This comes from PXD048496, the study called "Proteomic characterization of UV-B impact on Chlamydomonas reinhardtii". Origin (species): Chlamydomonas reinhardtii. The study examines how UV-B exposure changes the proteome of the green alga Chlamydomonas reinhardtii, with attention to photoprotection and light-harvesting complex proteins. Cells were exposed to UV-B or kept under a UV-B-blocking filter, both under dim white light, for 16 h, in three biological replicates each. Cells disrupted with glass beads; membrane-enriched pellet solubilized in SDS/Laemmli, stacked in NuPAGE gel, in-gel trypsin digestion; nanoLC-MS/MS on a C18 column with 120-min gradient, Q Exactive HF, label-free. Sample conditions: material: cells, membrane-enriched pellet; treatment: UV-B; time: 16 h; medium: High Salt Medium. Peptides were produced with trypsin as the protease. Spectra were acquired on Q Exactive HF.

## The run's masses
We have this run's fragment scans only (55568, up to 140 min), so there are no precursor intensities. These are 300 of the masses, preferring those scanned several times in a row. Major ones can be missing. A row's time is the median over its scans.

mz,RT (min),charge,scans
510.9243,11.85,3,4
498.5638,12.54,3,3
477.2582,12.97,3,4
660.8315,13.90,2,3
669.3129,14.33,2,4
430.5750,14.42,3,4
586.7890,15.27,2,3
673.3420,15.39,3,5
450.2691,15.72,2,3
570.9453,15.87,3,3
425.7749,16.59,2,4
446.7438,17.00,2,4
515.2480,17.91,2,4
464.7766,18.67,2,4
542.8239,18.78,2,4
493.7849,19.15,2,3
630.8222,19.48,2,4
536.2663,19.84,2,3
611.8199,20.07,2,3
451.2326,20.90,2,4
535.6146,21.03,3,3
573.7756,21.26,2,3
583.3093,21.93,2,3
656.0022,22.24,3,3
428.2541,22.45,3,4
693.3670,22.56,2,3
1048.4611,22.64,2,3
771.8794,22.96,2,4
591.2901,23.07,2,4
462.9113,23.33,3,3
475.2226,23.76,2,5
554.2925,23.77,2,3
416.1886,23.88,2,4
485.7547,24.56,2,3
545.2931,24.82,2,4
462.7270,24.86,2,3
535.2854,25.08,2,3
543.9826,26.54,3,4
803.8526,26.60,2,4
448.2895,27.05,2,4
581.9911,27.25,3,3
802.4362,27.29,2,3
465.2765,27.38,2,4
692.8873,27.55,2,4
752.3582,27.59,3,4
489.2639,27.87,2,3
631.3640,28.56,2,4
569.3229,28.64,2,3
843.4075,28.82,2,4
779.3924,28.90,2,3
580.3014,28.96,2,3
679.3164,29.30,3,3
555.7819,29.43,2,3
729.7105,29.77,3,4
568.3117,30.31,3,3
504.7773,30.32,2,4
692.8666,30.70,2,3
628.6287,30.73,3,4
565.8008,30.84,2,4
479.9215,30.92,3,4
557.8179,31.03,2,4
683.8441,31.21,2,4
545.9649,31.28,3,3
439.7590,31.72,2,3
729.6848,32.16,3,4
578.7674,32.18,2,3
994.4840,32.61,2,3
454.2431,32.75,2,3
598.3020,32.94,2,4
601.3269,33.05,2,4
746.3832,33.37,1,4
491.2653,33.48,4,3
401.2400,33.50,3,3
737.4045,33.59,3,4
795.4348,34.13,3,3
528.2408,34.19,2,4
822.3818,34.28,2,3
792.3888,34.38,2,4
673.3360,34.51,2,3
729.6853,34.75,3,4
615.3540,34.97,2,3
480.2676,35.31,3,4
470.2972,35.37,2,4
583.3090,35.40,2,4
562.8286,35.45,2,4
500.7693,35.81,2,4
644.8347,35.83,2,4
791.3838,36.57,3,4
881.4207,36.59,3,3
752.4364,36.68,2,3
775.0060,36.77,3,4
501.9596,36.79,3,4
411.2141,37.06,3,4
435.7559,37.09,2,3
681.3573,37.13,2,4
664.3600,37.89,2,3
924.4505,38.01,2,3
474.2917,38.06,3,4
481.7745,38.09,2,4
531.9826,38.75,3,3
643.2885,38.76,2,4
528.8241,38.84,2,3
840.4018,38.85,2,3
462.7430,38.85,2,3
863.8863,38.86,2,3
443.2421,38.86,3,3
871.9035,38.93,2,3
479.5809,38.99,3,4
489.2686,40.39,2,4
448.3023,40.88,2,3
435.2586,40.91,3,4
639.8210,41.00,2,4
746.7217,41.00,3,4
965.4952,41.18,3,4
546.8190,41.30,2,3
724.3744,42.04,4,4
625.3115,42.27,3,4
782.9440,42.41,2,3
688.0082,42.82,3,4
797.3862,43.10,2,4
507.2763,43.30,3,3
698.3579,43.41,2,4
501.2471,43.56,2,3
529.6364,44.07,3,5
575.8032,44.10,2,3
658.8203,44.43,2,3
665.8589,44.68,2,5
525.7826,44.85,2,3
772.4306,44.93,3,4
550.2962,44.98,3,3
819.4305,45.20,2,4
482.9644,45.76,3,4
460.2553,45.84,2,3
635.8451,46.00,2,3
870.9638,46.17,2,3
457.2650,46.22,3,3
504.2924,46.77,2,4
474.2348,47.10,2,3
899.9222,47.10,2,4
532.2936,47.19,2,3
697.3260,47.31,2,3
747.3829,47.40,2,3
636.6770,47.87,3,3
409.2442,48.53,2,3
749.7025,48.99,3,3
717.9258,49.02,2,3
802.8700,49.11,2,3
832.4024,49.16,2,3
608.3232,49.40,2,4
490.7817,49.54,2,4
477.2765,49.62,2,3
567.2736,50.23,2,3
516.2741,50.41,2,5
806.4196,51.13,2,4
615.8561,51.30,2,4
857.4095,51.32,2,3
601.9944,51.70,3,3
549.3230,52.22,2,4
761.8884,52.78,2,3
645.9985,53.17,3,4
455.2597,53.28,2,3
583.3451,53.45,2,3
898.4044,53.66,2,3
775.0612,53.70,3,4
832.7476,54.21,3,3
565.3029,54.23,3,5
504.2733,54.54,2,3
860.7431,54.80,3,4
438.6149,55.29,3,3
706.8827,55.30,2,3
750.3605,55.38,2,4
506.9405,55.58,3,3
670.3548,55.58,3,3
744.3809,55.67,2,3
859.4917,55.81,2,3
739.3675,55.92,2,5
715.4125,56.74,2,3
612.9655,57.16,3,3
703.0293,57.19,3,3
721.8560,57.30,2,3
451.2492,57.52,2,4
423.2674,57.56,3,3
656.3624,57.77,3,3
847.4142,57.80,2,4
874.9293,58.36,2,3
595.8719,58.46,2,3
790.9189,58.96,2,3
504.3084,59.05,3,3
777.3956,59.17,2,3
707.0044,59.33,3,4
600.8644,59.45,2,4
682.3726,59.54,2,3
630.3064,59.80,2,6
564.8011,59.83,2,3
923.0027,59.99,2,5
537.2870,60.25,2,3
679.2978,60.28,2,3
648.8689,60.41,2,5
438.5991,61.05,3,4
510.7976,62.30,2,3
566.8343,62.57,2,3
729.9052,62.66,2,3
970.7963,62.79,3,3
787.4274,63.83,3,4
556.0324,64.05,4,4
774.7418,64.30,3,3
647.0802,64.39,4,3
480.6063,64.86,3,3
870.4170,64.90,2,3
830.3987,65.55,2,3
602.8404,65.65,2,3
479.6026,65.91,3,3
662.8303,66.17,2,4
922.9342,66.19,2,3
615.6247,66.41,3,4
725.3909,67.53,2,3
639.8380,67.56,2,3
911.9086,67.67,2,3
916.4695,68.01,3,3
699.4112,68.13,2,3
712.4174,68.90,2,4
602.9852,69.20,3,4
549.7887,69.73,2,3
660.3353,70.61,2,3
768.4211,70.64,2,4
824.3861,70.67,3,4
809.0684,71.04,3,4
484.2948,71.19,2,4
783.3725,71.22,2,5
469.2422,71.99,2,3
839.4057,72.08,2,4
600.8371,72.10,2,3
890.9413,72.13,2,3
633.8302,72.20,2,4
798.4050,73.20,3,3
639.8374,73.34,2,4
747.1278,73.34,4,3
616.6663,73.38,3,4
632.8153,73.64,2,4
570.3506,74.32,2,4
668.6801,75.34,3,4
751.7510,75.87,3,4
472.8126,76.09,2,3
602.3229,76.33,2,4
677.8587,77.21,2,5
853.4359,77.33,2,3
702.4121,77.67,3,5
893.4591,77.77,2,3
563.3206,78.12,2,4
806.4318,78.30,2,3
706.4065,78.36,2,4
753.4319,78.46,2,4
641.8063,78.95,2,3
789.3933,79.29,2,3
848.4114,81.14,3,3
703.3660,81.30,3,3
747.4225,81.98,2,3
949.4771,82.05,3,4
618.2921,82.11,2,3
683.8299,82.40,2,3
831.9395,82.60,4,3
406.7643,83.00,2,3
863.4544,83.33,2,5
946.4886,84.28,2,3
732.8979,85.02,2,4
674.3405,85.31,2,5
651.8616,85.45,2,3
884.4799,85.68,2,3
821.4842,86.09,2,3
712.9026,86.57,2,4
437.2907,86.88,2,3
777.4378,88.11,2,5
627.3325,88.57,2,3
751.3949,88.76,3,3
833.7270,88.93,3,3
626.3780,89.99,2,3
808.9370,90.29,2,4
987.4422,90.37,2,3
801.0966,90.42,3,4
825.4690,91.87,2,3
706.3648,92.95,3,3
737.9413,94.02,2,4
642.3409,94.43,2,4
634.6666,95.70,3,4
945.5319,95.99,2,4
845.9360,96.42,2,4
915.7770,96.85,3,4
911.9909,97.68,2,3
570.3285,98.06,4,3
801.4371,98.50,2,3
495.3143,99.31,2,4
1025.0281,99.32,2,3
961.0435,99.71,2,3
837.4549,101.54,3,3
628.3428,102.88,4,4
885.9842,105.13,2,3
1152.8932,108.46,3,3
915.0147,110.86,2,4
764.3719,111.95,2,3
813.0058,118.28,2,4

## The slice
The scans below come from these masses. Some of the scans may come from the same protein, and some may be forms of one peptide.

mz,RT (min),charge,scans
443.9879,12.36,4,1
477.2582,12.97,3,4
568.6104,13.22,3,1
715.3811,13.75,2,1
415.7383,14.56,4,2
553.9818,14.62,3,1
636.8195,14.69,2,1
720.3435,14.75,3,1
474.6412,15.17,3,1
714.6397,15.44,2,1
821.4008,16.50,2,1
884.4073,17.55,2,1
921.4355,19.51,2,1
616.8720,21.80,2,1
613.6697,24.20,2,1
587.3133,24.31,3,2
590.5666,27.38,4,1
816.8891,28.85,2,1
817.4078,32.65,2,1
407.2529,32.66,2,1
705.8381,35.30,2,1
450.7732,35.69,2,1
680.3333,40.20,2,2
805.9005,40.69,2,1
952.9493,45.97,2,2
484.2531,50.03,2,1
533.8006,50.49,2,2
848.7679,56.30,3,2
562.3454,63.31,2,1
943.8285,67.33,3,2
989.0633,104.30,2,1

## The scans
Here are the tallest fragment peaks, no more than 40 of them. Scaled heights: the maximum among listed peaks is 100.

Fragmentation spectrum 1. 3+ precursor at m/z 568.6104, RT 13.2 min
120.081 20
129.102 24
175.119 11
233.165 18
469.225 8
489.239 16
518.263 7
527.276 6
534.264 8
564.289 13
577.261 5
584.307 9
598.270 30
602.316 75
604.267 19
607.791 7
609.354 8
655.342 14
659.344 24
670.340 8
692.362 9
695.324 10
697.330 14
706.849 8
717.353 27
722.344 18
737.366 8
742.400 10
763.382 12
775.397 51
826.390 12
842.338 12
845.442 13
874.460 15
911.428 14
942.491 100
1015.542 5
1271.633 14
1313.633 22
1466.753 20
Annotated peaks:
ion	m/z
immonium F	120.081
y1-H2O	129.102
a2	233.165
y9-NH3(2+)	527.276
y5-H2O	584.307
y5	602.316
y6	717.353
y12(2+)	722.344
y7	845.442
y8	942.491
Likeliest peptide: FLEDEQPKDPEQTK (90%)
Protein: Uncharacterized protein (CHLRE_06g278195v5, A8J906)

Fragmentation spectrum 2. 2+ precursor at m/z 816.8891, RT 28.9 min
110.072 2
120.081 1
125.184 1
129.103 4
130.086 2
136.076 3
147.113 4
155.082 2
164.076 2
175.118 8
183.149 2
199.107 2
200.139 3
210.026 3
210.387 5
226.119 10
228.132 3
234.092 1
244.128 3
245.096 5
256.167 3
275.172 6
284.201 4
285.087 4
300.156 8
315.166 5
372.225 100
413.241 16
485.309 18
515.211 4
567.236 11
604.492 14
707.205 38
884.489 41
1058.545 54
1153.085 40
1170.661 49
Annotated peaks:
ion	m/z
immonium F	120.081
y1-H2O	129.103
y1-NH3	130.086
y1	147.113
y2-H2O	200.139
internal PGA	226.119
b2	245.096
y3	275.172
y4	372.225
y5	485.309
y9	884.489
Likeliest peptide: M(+15.99)PGANDFGNEVIPGAK (90%)
Protein: Glucose-1-phosphate adenylyltransferase (STA6, Q9LLL6)

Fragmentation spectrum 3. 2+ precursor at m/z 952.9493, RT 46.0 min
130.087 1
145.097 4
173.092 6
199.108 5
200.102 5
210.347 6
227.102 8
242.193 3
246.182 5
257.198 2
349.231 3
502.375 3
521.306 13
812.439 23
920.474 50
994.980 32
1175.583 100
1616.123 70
Annotated peaks:
ion	m/z
y1-NH3	130.087
a2	145.097
b2	173.092
internal EP-CO	199.108
internal EP	227.102
y2	246.182
y4	521.306
y6	812.439
y9	1175.583
Likeliest peptide: TAEPETTSEFYQFQVK (90%)
Protein: Glutathione peroxidase (CHLRE_03g197750v5, A8IWW7)

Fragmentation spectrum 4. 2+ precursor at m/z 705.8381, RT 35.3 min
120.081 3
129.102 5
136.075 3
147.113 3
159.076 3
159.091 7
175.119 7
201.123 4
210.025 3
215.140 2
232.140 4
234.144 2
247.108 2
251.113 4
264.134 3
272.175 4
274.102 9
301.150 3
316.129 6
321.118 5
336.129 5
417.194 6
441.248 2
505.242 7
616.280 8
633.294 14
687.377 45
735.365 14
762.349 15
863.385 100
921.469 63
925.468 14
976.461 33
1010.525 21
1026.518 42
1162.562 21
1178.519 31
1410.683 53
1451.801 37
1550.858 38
Annotated peaks:
ion	m/z
immonium F	120.081
immonium W	159.091
y1	175.119
b3-H2O	417.194
y6-NH3	616.280
y6	633.294
y7	762.349
y8	863.385
y9	976.461
y10	1162.562
Likeliest peptide: FTWITEGGQSER (99%)
Protein: Uncharacterized protein (CHLRE_16g657550v5, A0A2K3CTA4)

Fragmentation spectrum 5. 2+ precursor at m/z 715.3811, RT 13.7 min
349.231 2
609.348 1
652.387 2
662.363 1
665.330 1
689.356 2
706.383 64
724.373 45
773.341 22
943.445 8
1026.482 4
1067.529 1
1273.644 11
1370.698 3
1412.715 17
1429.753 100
Annotated peaks:
ion	m/z
b6	609.348
y6-NH3	689.356
y6	706.383
b7	724.373
b10-H2O	1067.529
y12	1273.644
parent	1429.753
Likeliest peptide: RPAANVDPYTVAR (90%)
Protein: Glutamine synthetase, chloroplastic (GLN2, Q42689)

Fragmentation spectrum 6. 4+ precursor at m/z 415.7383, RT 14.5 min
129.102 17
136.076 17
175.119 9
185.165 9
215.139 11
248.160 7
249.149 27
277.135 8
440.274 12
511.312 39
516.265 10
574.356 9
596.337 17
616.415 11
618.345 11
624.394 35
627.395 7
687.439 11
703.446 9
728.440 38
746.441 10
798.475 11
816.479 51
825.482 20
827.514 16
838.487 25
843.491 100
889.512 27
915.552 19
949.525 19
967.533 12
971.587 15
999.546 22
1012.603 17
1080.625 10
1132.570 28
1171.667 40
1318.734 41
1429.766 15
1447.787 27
Annotated peaks:
ion	m/z
y1-H2O	129.102
a2	185.165
y2	248.160
internal PKGEAL	596.337
y6	618.345
y7	746.441
y8-H2O	825.482
y8	843.491
y9	971.587
y11	1171.667
y12	1318.734
y13-H2O	1429.766
y13	1447.787
Likeliest peptide: VIEFAEKPKGEALTK (99%)
Protein: Glucose-1-phosphate adenylyltransferase (STA6, Q9LLL6)

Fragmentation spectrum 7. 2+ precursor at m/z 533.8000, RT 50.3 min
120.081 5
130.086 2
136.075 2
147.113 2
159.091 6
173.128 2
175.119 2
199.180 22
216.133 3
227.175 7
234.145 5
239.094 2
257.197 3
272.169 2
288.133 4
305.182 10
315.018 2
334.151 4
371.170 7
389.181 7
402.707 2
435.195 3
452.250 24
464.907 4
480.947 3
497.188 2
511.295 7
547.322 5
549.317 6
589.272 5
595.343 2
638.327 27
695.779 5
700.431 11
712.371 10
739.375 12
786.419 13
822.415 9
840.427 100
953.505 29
Annotated peaks:
ion	m/z
immonium F	120.081
y1-NH3	130.086
y1	147.113
immonium W	159.091
a2	199.180
y2-H2O	216.133
b2	227.175
y2	234.145
internal TW	288.133
y3	305.182
internal TTW-H2O	371.170
internal TTW	389.181
y4	452.250
y5	638.327
y6	739.375
y7-H2O	822.415
y7	840.427
y8	953.505
Likeliest peptide: ILTTWFASK (99%)
Protein: Major facilitator superfamily (MFS) profile domain-containing protein (CHLRE_16g688850v5, A0A2K3CU49)

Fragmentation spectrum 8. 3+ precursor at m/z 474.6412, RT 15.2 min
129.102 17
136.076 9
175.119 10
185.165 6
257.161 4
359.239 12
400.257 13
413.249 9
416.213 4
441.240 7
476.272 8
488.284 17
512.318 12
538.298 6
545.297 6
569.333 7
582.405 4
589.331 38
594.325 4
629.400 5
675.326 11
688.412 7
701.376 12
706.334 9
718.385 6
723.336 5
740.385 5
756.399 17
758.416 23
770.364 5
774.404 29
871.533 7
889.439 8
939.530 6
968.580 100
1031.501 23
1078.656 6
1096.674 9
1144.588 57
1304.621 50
Annotated peaks:
ion	m/z
y1-H2O	129.102
a2	185.165
y4	400.257
internal PLETK	569.333
y6	629.400
y8	871.533
y9	968.580
y10-H2O	1078.656
y10	1096.674
Likeliest peptide: VLLKPLETKPGVK (90%)
Protein: Peptidase C14 caspase domain-containing protein (CHLRE_03g184700v5, A8IRH4)

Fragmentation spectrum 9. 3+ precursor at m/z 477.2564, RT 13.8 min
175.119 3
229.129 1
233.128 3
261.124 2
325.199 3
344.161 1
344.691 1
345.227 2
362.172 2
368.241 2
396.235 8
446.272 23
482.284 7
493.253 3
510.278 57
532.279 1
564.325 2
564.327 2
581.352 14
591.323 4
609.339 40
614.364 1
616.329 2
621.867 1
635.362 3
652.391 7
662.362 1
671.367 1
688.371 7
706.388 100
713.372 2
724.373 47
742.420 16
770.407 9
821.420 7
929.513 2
Annotated peaks:
ion	m/z
y1	175.119
y2-NH3	229.129
internal PY-CO	233.128
internal PY	261.124
b3	325.199
internal PYT-H2O	344.161
y6-H2O(2+)	344.691
y3	345.227
internal PYT	362.172
a4	368.241
b4	396.235
y4	446.272
a5	482.284
b5-NH3	493.253
b5	510.278
internal PYTVA	532.279
y5-H2O	591.323
y6-H2O	688.371
y6	706.388
b7	724.373
b8	821.420
Likeliest peptide: RPAANVDPYTVAR (99%)
Protein: Glutamine synthetase, chloroplastic (GLN2, Q42689)

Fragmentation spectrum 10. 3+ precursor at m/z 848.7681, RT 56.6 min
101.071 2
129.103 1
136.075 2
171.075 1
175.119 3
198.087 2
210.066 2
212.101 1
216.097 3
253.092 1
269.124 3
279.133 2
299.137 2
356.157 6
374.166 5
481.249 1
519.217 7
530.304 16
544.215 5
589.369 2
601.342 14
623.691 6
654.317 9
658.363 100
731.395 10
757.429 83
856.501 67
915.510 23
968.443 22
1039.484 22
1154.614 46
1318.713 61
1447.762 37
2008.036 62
Annotated peaks:
ion	m/z
immonium Q	101.071
immonium Y	136.075
y1	175.119
internal SQ-H2O	198.087
internal SQ	216.097
internal DH	253.092
b3-H2O	269.124
b4-H2O	356.157
b4	374.166
b5-H2O	519.217
y6	530.304
internal DHQY	544.215
y7	601.342
y8	658.363
y9	757.429
y10	856.501
y14	1318.713
Likeliest peptide: ASQSYPVIDHQYDAIVVGAGGAGLR (90%)
Protein: Succinate dehydrogenase [ubiquinone] flavoprotein subunit, mitochondrial (CHLRE_14g619133v5, A8HP06)

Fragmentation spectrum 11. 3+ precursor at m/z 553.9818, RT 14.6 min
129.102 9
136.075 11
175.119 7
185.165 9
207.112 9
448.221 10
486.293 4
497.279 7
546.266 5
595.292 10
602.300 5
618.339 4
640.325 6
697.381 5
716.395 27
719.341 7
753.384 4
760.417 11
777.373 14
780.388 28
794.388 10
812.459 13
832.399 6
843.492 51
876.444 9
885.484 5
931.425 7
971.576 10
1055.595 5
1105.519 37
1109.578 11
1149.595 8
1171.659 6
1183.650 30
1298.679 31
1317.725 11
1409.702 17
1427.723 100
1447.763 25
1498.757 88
The same neutral mass as scan 6, at another charge and at about the same time. The peaks in common include scan 6's y6, y8, y9, y11 and y13.
Annotated peaks:
ion	m/z
y1-H2O	129.102
a2	185.165
y9(2+)	486.293
y6	618.339
y8	843.492
y9	971.576
y11	1171.659
y13	1447.763
Likeliest peptide: VIEFAEKPKGEALTK (90%)
Protein: Glucose-1-phosphate adenylyltransferase (STA6, Q9LLL6)

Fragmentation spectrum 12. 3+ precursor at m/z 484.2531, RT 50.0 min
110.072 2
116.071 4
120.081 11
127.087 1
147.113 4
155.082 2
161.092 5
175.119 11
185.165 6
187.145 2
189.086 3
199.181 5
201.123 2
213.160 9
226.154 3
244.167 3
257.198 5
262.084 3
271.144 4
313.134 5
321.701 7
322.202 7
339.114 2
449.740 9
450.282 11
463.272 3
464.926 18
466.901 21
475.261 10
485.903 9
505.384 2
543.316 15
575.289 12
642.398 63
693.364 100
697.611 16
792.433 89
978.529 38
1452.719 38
Annotated peaks:
ion	m/z
immonium F	120.081
a2	161.092
y1	175.119
b2	189.086
y3	450.282
y9(2+)	575.289
y5	693.364
y6	792.433
y7	978.529
Likeliest peptide: STLGNWVNEFKR (99%)
Protein: Chromatin-remodelling complex ATPase ISWI2 (CHLRE_12g508150v5, Q4JLR9)

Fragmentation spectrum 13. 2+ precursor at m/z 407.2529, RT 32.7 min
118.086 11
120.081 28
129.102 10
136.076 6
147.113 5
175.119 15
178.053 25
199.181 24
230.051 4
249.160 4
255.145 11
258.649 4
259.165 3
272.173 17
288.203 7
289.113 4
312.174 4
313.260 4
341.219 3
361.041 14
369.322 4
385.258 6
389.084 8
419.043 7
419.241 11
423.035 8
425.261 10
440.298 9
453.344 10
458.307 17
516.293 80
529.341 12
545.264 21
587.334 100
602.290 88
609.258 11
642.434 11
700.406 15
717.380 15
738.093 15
Annotated peaks:
ion	m/z
immonium F	120.081
y1	175.119
a2	199.181
y2-NH3	255.145
y4(2+)	258.649
y2	272.173
y3	419.241
y4	516.293
y5	587.334
y6	700.406
Likeliest peptide: LLAPFPR (99%)
Protein: Nucleolar complex protein 2 (CHLRE_09g391652v5, A0A2K3DE77)

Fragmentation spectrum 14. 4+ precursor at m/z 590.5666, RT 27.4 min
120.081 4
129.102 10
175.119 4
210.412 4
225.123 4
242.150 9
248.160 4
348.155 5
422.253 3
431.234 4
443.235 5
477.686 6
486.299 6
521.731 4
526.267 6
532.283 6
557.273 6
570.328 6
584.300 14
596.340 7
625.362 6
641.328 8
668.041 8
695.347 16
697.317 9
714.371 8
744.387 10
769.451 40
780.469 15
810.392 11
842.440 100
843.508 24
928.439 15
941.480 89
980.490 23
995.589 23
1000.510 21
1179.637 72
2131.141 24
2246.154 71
Annotated peaks:
ion	m/z
immonium F	120.081
y1-H2O	129.102
y2	248.160
internal EFA	348.155
y8(2+)	422.253
y9(2+)	486.299
internal PKGEAL	596.340
y18(3+)	668.041
y8	843.508
y19	2131.141
y20	2246.154
Likeliest peptide: IDEEGRVIEFAEKPKGEALTK (90%)
Protein: Glucose-1-phosphate adenylyltransferase (STA6, Q9LLL6)

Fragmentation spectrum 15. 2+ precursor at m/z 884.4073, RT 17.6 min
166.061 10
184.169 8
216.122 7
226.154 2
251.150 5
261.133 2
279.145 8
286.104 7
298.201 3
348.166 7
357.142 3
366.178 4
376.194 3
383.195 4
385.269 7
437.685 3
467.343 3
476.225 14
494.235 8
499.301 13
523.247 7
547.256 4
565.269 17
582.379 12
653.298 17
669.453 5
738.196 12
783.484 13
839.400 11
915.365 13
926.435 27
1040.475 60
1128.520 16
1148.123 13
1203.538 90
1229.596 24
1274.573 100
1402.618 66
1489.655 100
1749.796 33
Annotated peaks:
ion	m/z
b1	166.061
a2	251.150
b2-H2O	261.133
b2	279.145
b3-H2O	348.166
b3	366.178
y3	376.194
b4-H2O	476.225
b4	494.235
b5-H2O	547.256
b5	565.269
y6	653.298
y8	839.400
y9	926.435
y10	1040.475
y11	1203.538
y12	1274.573
y14	1489.655
Likeliest peptide: (+27.99)-HLSQAYNSSVGGYNSR (90%)
Protein: Glucose-1-phosphate adenylyltransferase (STA6, Q9LLL6)

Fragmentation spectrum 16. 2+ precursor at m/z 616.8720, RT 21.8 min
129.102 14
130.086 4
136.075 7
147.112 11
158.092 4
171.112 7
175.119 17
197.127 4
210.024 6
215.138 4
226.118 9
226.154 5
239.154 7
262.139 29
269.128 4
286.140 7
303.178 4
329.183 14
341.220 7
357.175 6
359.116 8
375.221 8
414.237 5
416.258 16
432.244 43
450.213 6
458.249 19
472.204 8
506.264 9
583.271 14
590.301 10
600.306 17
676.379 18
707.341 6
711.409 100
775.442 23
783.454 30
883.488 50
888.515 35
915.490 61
Annotated peaks:
ion	m/z
y1-H2O	129.102
y1-NH3	130.086
y1	147.112
b2	171.112
y2-H2O	226.154
b4	329.183
b7	676.379
b8	775.442
b9	888.515
Likeliest peptide: GITGPHIVITPK (98%)
Protein: Chromatin-remodelling complex ATPase ISWI2 (CHLRE_12g508150v5, Q4JLR9)

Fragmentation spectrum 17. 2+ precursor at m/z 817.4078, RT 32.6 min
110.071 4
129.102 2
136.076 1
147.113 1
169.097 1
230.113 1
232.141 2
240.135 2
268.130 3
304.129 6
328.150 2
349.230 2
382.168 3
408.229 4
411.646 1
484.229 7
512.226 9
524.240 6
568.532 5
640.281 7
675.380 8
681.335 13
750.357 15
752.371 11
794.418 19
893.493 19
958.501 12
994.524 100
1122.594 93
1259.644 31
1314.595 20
Annotated peaks:
ion	m/z
immonium H	110.071
immonium Y	136.076
internal QT	230.113
y2	232.141
b2	304.129
a4	484.229
b4	512.226
b5	640.281
y7	681.335
y8	794.418
y9	893.493
y10	994.524
y11	1122.594
y12	1259.644
Likeliest peptide: (+27.99)-FQAHQTVLATGGYGR (85%)
Protein: Succinate dehydrogenase [ubiquinone] flavoprotein subunit, mitochondrial (CHLRE_14g619133v5, A8HP06)

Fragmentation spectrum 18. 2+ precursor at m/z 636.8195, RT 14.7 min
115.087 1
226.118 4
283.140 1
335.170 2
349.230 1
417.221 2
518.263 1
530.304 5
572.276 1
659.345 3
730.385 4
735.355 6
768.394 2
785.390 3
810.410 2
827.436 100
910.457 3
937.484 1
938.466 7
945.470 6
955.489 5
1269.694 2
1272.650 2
Annotated peaks:
ion	m/z
internal PQ	226.118
internal GPQ	283.140
y4	417.221
y10-NH3(2+)	518.263
y5	530.304
y6	659.345
y7	730.385
y8-NH3	810.410
y8	827.436
y9-H2O	937.484
y9-NH3	938.466
y9	955.489
Likeliest peptide: YGPQPAELGGQR (99%)
Protein: peptidylprolyl isomerase (CHLRE_02g095122v5, A0A2K3E1T2)

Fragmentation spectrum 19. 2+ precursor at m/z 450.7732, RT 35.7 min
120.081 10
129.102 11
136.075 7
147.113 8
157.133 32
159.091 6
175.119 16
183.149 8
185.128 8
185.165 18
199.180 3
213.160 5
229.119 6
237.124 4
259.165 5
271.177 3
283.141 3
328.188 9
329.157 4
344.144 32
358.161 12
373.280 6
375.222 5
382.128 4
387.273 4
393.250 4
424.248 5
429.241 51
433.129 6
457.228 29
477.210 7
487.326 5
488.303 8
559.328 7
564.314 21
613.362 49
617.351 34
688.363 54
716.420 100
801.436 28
Annotated peaks:
ion	m/z
y1-H2O	129.102
y1	147.113
a2	157.133
b2	185.128
internal VED	344.144
internal EDL	358.161
y3	373.280
internal IVED	457.228
y4	488.303
y5	617.351
y6	716.420
Likeliest peptide: AIVEDLIK (99%)
Protein: NAD-dependent epimerase/dehydratase (EZY22, A2PZD2)

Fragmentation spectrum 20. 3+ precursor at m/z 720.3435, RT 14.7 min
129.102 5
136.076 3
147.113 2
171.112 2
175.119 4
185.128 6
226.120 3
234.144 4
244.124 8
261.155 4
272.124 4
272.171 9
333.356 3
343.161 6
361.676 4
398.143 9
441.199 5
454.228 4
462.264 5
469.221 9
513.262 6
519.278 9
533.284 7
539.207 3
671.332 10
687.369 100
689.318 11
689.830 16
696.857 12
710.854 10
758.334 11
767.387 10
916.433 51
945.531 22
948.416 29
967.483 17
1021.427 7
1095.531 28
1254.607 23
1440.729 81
Annotated peaks:
ion	m/z
y1-H2O	129.102
y1	147.113
b2	171.112
internal PAG	226.120
y2	234.144
internal N(+0.98)GV	272.124
b4	343.161
internal PAGDI	454.228
y4	462.264
b6	513.262
y5	519.278
b8	671.332
y7	687.369
y9	916.433
Likeliest peptide: VAN(+0.98)GVAASSAAGTGQNDPAGDISK (85%)
Protein: Glucose-1-phosphate adenylyltransferase (STA6, Q9LLL6)

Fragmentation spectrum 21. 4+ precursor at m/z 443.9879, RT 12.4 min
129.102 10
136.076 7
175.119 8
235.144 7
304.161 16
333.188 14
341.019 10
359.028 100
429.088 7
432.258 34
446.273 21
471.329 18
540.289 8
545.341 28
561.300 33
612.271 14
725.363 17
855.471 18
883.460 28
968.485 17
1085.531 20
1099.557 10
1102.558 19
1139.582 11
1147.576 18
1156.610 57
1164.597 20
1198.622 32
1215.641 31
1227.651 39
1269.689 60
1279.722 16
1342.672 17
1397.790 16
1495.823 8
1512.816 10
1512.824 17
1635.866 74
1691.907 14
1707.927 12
Annotated peaks:
ion	m/z
y1	175.119
y2	304.161
y3	432.258
y4	545.341
y9-NH3	1139.582
y9	1156.610
b10-CH4SO	1164.597
y10	1269.689
y11	1397.790
y12	1512.816
Likeliest peptide: M(+15.99)LDKLNERPDLKER (99%)
Protein: Uncharacterized protein (CHLRE_05g240800v5, A8J843)

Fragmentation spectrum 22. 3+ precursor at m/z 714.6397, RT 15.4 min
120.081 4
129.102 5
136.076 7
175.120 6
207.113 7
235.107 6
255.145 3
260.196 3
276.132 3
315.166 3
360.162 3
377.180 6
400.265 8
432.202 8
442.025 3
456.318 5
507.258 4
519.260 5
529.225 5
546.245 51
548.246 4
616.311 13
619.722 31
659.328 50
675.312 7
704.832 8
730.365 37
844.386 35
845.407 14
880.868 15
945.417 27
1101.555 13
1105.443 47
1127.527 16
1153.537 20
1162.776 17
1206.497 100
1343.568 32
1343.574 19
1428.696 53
Annotated peaks:
ion	m/z
immonium F	120.081
immonium Y	136.076
y1	175.120
a2	207.113
b2	235.107
y9	844.386
y18(2+)	880.868
y10	945.417
y11	1105.443
y12	1206.497
y13	1343.568
Likeliest peptide: AYFSATSAHTC(+57.02)TGD(-18.01)GNAMAAR (35%)
Protein: Succinate dehydrogenase [ubiquinone] flavoprotein subunit, mitochondrial (CHLRE_14g619133v5, A8HP06), if the peptide is right

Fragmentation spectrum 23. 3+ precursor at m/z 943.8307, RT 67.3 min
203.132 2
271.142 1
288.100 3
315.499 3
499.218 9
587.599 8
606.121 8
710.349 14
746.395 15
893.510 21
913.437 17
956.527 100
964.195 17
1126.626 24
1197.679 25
Annotated peaks:
ion	m/z
b3	271.142
b8	710.349
y7	746.395
y9	956.527
y11	1126.626
y12	1197.679
Likeliest peptide: AQAEAPAAPAADTPGGAALAVAPLGPQFAAR isolated at M+1 (60%)
Protein: Paladin (CHLRE_01g054800v5, A0A2K3E8A8), if the peptide is right

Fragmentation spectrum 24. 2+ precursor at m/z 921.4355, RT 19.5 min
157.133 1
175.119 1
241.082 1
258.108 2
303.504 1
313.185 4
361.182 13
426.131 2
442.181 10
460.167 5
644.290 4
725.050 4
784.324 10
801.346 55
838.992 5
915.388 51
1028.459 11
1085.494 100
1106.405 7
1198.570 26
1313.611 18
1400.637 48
Annotated peaks:
ion	m/z
a2	157.133
y1	175.119
internal QE	258.108
b3	313.185
y3	361.182
internal QESD	460.167
b6	644.290
y7-NH3	784.324
y7	801.346
y8	915.388
y10	1085.494
y11	1198.570
y12	1313.611
y13	1400.637
Likeliest peptide: AIQESDIGINPNNDGER (99%)
Protein: Ribosome-recycling factor, chloroplastic (CHLRE_03g156050v5, A0A2K3DW10)

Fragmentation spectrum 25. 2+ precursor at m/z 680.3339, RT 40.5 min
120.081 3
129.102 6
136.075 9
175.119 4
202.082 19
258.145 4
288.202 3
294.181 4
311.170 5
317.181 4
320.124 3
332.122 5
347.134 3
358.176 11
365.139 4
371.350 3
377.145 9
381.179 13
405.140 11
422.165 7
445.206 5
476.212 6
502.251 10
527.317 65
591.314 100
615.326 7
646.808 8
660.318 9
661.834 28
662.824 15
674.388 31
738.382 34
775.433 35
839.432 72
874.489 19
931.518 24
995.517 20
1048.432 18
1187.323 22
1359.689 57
Annotated peaks:
ion	m/z
immonium F	120.081
y1-H2O	129.102
immonium Y	136.075
b2	202.082
internal GVT	258.145
y3-CH4SO	317.181
b3-H2O	347.134
internal PLM(+15.99)	358.176
b3	365.139
y3	381.179
b4-NH3	405.140
b4	422.165
internal PLM(+15.99)S	445.206
y5-CH4SO	527.317
y5	591.314
y6-CH4SO	674.388
y6	738.382
y7-CH4SO	775.433
y7	839.432
y9-CH4SO	931.518
y9	995.517
Likeliest peptide: SNYGVTFPLM(+15.99)SK (99%)
Protein: Glutathione peroxidase (CHLRE_03g197750v5, A8IWW7)

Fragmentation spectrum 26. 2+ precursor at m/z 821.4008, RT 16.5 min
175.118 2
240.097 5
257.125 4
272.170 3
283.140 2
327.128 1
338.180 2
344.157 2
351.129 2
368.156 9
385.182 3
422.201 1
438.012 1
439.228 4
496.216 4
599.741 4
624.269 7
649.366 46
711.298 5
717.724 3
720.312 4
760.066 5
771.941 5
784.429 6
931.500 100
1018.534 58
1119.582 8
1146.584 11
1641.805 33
Annotated peaks:
ion	m/z
y1	175.118
b2	240.097
internal QQ	257.125
internal PGQ	283.140
y2	338.180
internal QQS	344.157
b3-NH3	351.129
b3	368.156
internal QQQ	385.182
y3-NH3	422.201
y3	439.228
b4	496.216
b5	624.269
y5	649.366
b6	711.298
y8	931.500
y9	1018.534
y10	1146.584
Likeliest peptide: (-17.03)-QQQQQSPGQPITYR (99%)
Protein: Peptidase C14 caspase domain-containing protein (CHLRE_03g184700v5, A8IRH4)

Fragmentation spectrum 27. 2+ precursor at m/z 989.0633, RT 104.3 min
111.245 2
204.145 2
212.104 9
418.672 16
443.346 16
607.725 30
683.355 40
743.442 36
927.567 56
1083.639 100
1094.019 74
Annotated peaks:
ion	m/z
internal PN	212.104
y7	743.442
y9	927.567
y11	1083.639
Likeliest peptide: (-17.03)-QIPNVPVYGVAIPTVTGLR (60%)
Protein: Paladin (CHLRE_01g054800v5, A0A2K3E8A8), if the peptide is right

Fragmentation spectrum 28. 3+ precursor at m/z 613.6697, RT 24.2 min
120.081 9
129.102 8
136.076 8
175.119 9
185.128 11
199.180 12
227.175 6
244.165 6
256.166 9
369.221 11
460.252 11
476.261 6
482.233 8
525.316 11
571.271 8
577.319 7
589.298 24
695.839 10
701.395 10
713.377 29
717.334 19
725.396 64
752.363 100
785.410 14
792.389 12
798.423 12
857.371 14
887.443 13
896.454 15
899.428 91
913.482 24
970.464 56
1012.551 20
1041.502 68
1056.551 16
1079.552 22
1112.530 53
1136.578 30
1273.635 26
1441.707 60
Annotated peaks:
ion	m/z
y1-H2O	129.102
a2	199.180
b2	227.175
y2	244.165
y6	725.396
y10	1079.552
y11	1136.578
y12	1273.635
y14	1441.707
Likeliest peptide: LLGLPAHGPAADPQQQPK isolated at M+1 (90%)
Protein: Nucleolar complex protein 2 (CHLRE_09g391652v5, A0A2K3DE77)

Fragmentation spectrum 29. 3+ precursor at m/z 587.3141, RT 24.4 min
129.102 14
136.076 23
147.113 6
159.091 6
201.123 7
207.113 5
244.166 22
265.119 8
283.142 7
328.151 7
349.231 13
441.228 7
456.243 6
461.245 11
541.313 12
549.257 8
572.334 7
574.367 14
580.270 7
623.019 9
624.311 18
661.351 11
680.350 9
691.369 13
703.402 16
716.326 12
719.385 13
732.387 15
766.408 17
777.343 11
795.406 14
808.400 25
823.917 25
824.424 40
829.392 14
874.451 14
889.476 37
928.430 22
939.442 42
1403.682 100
Annotated peaks:
ion	m/z
y1-H2O	129.102
y1	147.113
a2	201.123
y2	244.166
y5	572.334
y13(2+)	766.408
y14(2+)	823.917
y14(2+)+i	824.424
Likeliest peptide: IDEEGRVIEFAEKPK (90%)
Protein: Glucose-1-phosphate adenylyltransferase (STA6, Q9LLL6)

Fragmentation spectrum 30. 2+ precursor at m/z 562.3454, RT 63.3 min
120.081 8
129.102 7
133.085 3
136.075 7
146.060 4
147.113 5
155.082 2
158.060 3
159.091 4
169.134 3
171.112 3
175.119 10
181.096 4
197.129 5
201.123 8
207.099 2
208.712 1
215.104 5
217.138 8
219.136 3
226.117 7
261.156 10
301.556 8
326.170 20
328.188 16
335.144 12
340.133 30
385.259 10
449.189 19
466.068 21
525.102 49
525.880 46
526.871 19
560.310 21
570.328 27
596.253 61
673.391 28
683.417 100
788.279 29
Annotated peaks:
ion	m/z
y1	175.119
b2	215.104
b3	328.188
y3	385.259
y5	570.328
y6	683.417
Likeliest peptide: VDLLLANPLR (99%)
Protein: RNA helicase (CHLRE_05g238900v5, A0A2K3DT16)

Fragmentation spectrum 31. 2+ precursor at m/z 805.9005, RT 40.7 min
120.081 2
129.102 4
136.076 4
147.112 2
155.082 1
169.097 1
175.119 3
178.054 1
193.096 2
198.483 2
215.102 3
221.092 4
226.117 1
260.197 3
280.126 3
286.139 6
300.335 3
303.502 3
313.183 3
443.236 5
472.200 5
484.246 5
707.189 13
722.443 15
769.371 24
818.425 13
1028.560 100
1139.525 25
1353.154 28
Annotated peaks:
ion	m/z
y1-H2O	129.102
immonium Y	136.076
y1	147.112
a2	193.096
b2	221.092
y2	260.197
a3	280.126
internal LEND	472.200
y7	818.425
y9	1028.560
Likeliest peptide: YGSTSSPLSLENDIK (90%)
Protein: Glutathione peroxidase (CHLRE_03g197750v5, A8IWW7)

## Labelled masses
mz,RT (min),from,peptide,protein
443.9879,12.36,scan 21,M(+15.99)LDKLNERPDLKER,Uncharacterized protein (A8J843)
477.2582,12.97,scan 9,RPAANVDPYTVAR,GLN2
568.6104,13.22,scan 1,FLEDEQPKDPEQTK,Uncharacterized protein (A8J906)
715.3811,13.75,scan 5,RPAANVDPYTVAR,GLN2
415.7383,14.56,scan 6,VIEFAEKPKGEALTK,STA6
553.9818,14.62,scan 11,VIEFAEKPKGEALTK,STA6
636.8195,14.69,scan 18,YGPQPAELGGQR,peptidylprolyl isomerase (A0A2K3E1T2)
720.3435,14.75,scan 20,VAN(+0.98)GVAASSAAGTGQNDPAGDISK,STA6
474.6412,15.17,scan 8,VLLKPLETKPGVK,Peptidase C14 caspase domain-containing protein (A8IRH4)
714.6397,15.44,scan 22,AYFSATSAHTC(+57.02)TGD(-18.01)GNAMAAR (only a guess),"Succinate dehydrogenase [ubiquinone] flavoprotein subunit, mitochondrial (A8HP06), if the peptide is right"
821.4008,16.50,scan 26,(-17.03)-QQQQQSPGQPITYR,Peptidase C14 caspase domain-containing protein (A8IRH4)
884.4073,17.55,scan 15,(+27.99)-HLSQAYNSSVGGYNSR,STA6
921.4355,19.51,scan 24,AIQESDIGINPNNDGER,"Ribosome-recycling factor, chloroplastic (A0A2K3DW10)"
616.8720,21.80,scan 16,GITGPHIVITPK,Chromatin-remodelling complex ATPase ISWI2 (Q4JLR9)
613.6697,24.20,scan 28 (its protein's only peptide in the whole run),LLGLPAHGPAADPQQQPK isolated at M+1,Nucleolar complex protein 2 (A0A2K3DE77) (rests on one peptide)
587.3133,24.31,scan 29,IDEEGRVIEFAEKPK,STA6
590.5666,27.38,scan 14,IDEEGRVIEFAEKPKGEALTK,STA6
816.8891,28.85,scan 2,M(+15.99)PGANDFGNEVIPGAK,STA6
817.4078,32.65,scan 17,(+27.99)-FQAHQTVLATGGYGR,"Succinate dehydrogenase [ubiquinone] flavoprotein subunit, mitochondrial (A8HP06)"
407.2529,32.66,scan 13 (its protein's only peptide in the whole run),LLAPFPR,Nucleolar complex protein 2 (A0A2K3DE77) (rests on one peptide)
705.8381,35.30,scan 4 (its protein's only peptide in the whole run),FTWITEGGQSER,Uncharacterized protein (A0A2K3CTA4) (rests on one peptide)
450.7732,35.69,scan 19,AIVEDLIK,EZY22
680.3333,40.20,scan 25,SNYGVTFPLM(+15.99)SK,Glutathione peroxidase (A8IWW7)
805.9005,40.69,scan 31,YGSTSSPLSLENDIK,Glutathione peroxidase (A8IWW7)
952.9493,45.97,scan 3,TAEPETTSEFYQFQVK,Glutathione peroxidase (A8IWW7)
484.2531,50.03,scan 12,STLGNWVNEFKR,Chromatin-remodelling complex ATPase ISWI2 (Q4JLR9)
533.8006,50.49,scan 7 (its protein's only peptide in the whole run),ILTTWFASK,Major facilitator superfamily (MFS) profile domain-containing protein (A0A2K3CU49) (rests on one peptide)
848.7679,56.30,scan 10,ASQSYPVIDHQYDAIVVGAGGAGLR,"Succinate dehydrogenase [ubiquinone] flavoprotein subunit, mitochondrial (A8HP06)"
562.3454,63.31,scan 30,VDLLLANPLR,RNA helicase (A0A2K3DT16)
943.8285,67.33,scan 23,AQAEAPAAPAADTPGGAALAVAPLGPQFAAR isolated at M+1 (uncertain),"Paladin (A0A2K3E8A8), if the peptide is right"
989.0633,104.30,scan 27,(-17.03)-QIPNVPVYGVAIPTVTGLR (uncertain),"Paladin (A0A2K3E8A8), if the peptide is right"

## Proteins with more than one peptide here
- Scans 2, 6, 11, 14, 15, 20 and 29: 6 peptides of Glucose-1-phosphate adenylyltransferase (STA6, Q9LLL6). These scans cover residues 57-80, 145-160, 250-270 and 312-327 of its 514 residues.
- Scans 3, 25 and 31: 3 peptides of Glutathione peroxidase (CHLRE_03g197750v5, A8IWW7). These scans cover residues 37-52, 126-137 and 183-197 of its 200 residues.
- Scans 8 and 26: 2 peptides of Peptidase C14 caspase domain-containing protein (CHLRE_03g184700v5, A8IRH4). These scans cover residues 121-133 and 361-374 of its 409 residues.
- Scans 10 and 17: 2 peptides of Succinate dehydrogenase [ubiquinone] flavoprotein subunit, mitochondrial (CHLRE_14g619133v5, A8HP06). These scans cover residues 38-62 and 235-249 of its 635 residues. Scan 22 may belong here too.
- Scans 12 and 16: 2 peptides of Chromatin-remodelling complex ATPase ISWI2 (CHLRE_12g508150v5, Q4JLR9). These scans cover residues 222-245 of its 1086 residues.
- Scans 13 and 28: 2 peptides of Nucleolar complex protein 2 (CHLRE_09g391652v5, A0A2K3DE77). These scans cover residues 367-384 and 443-449 of its 1044 residues.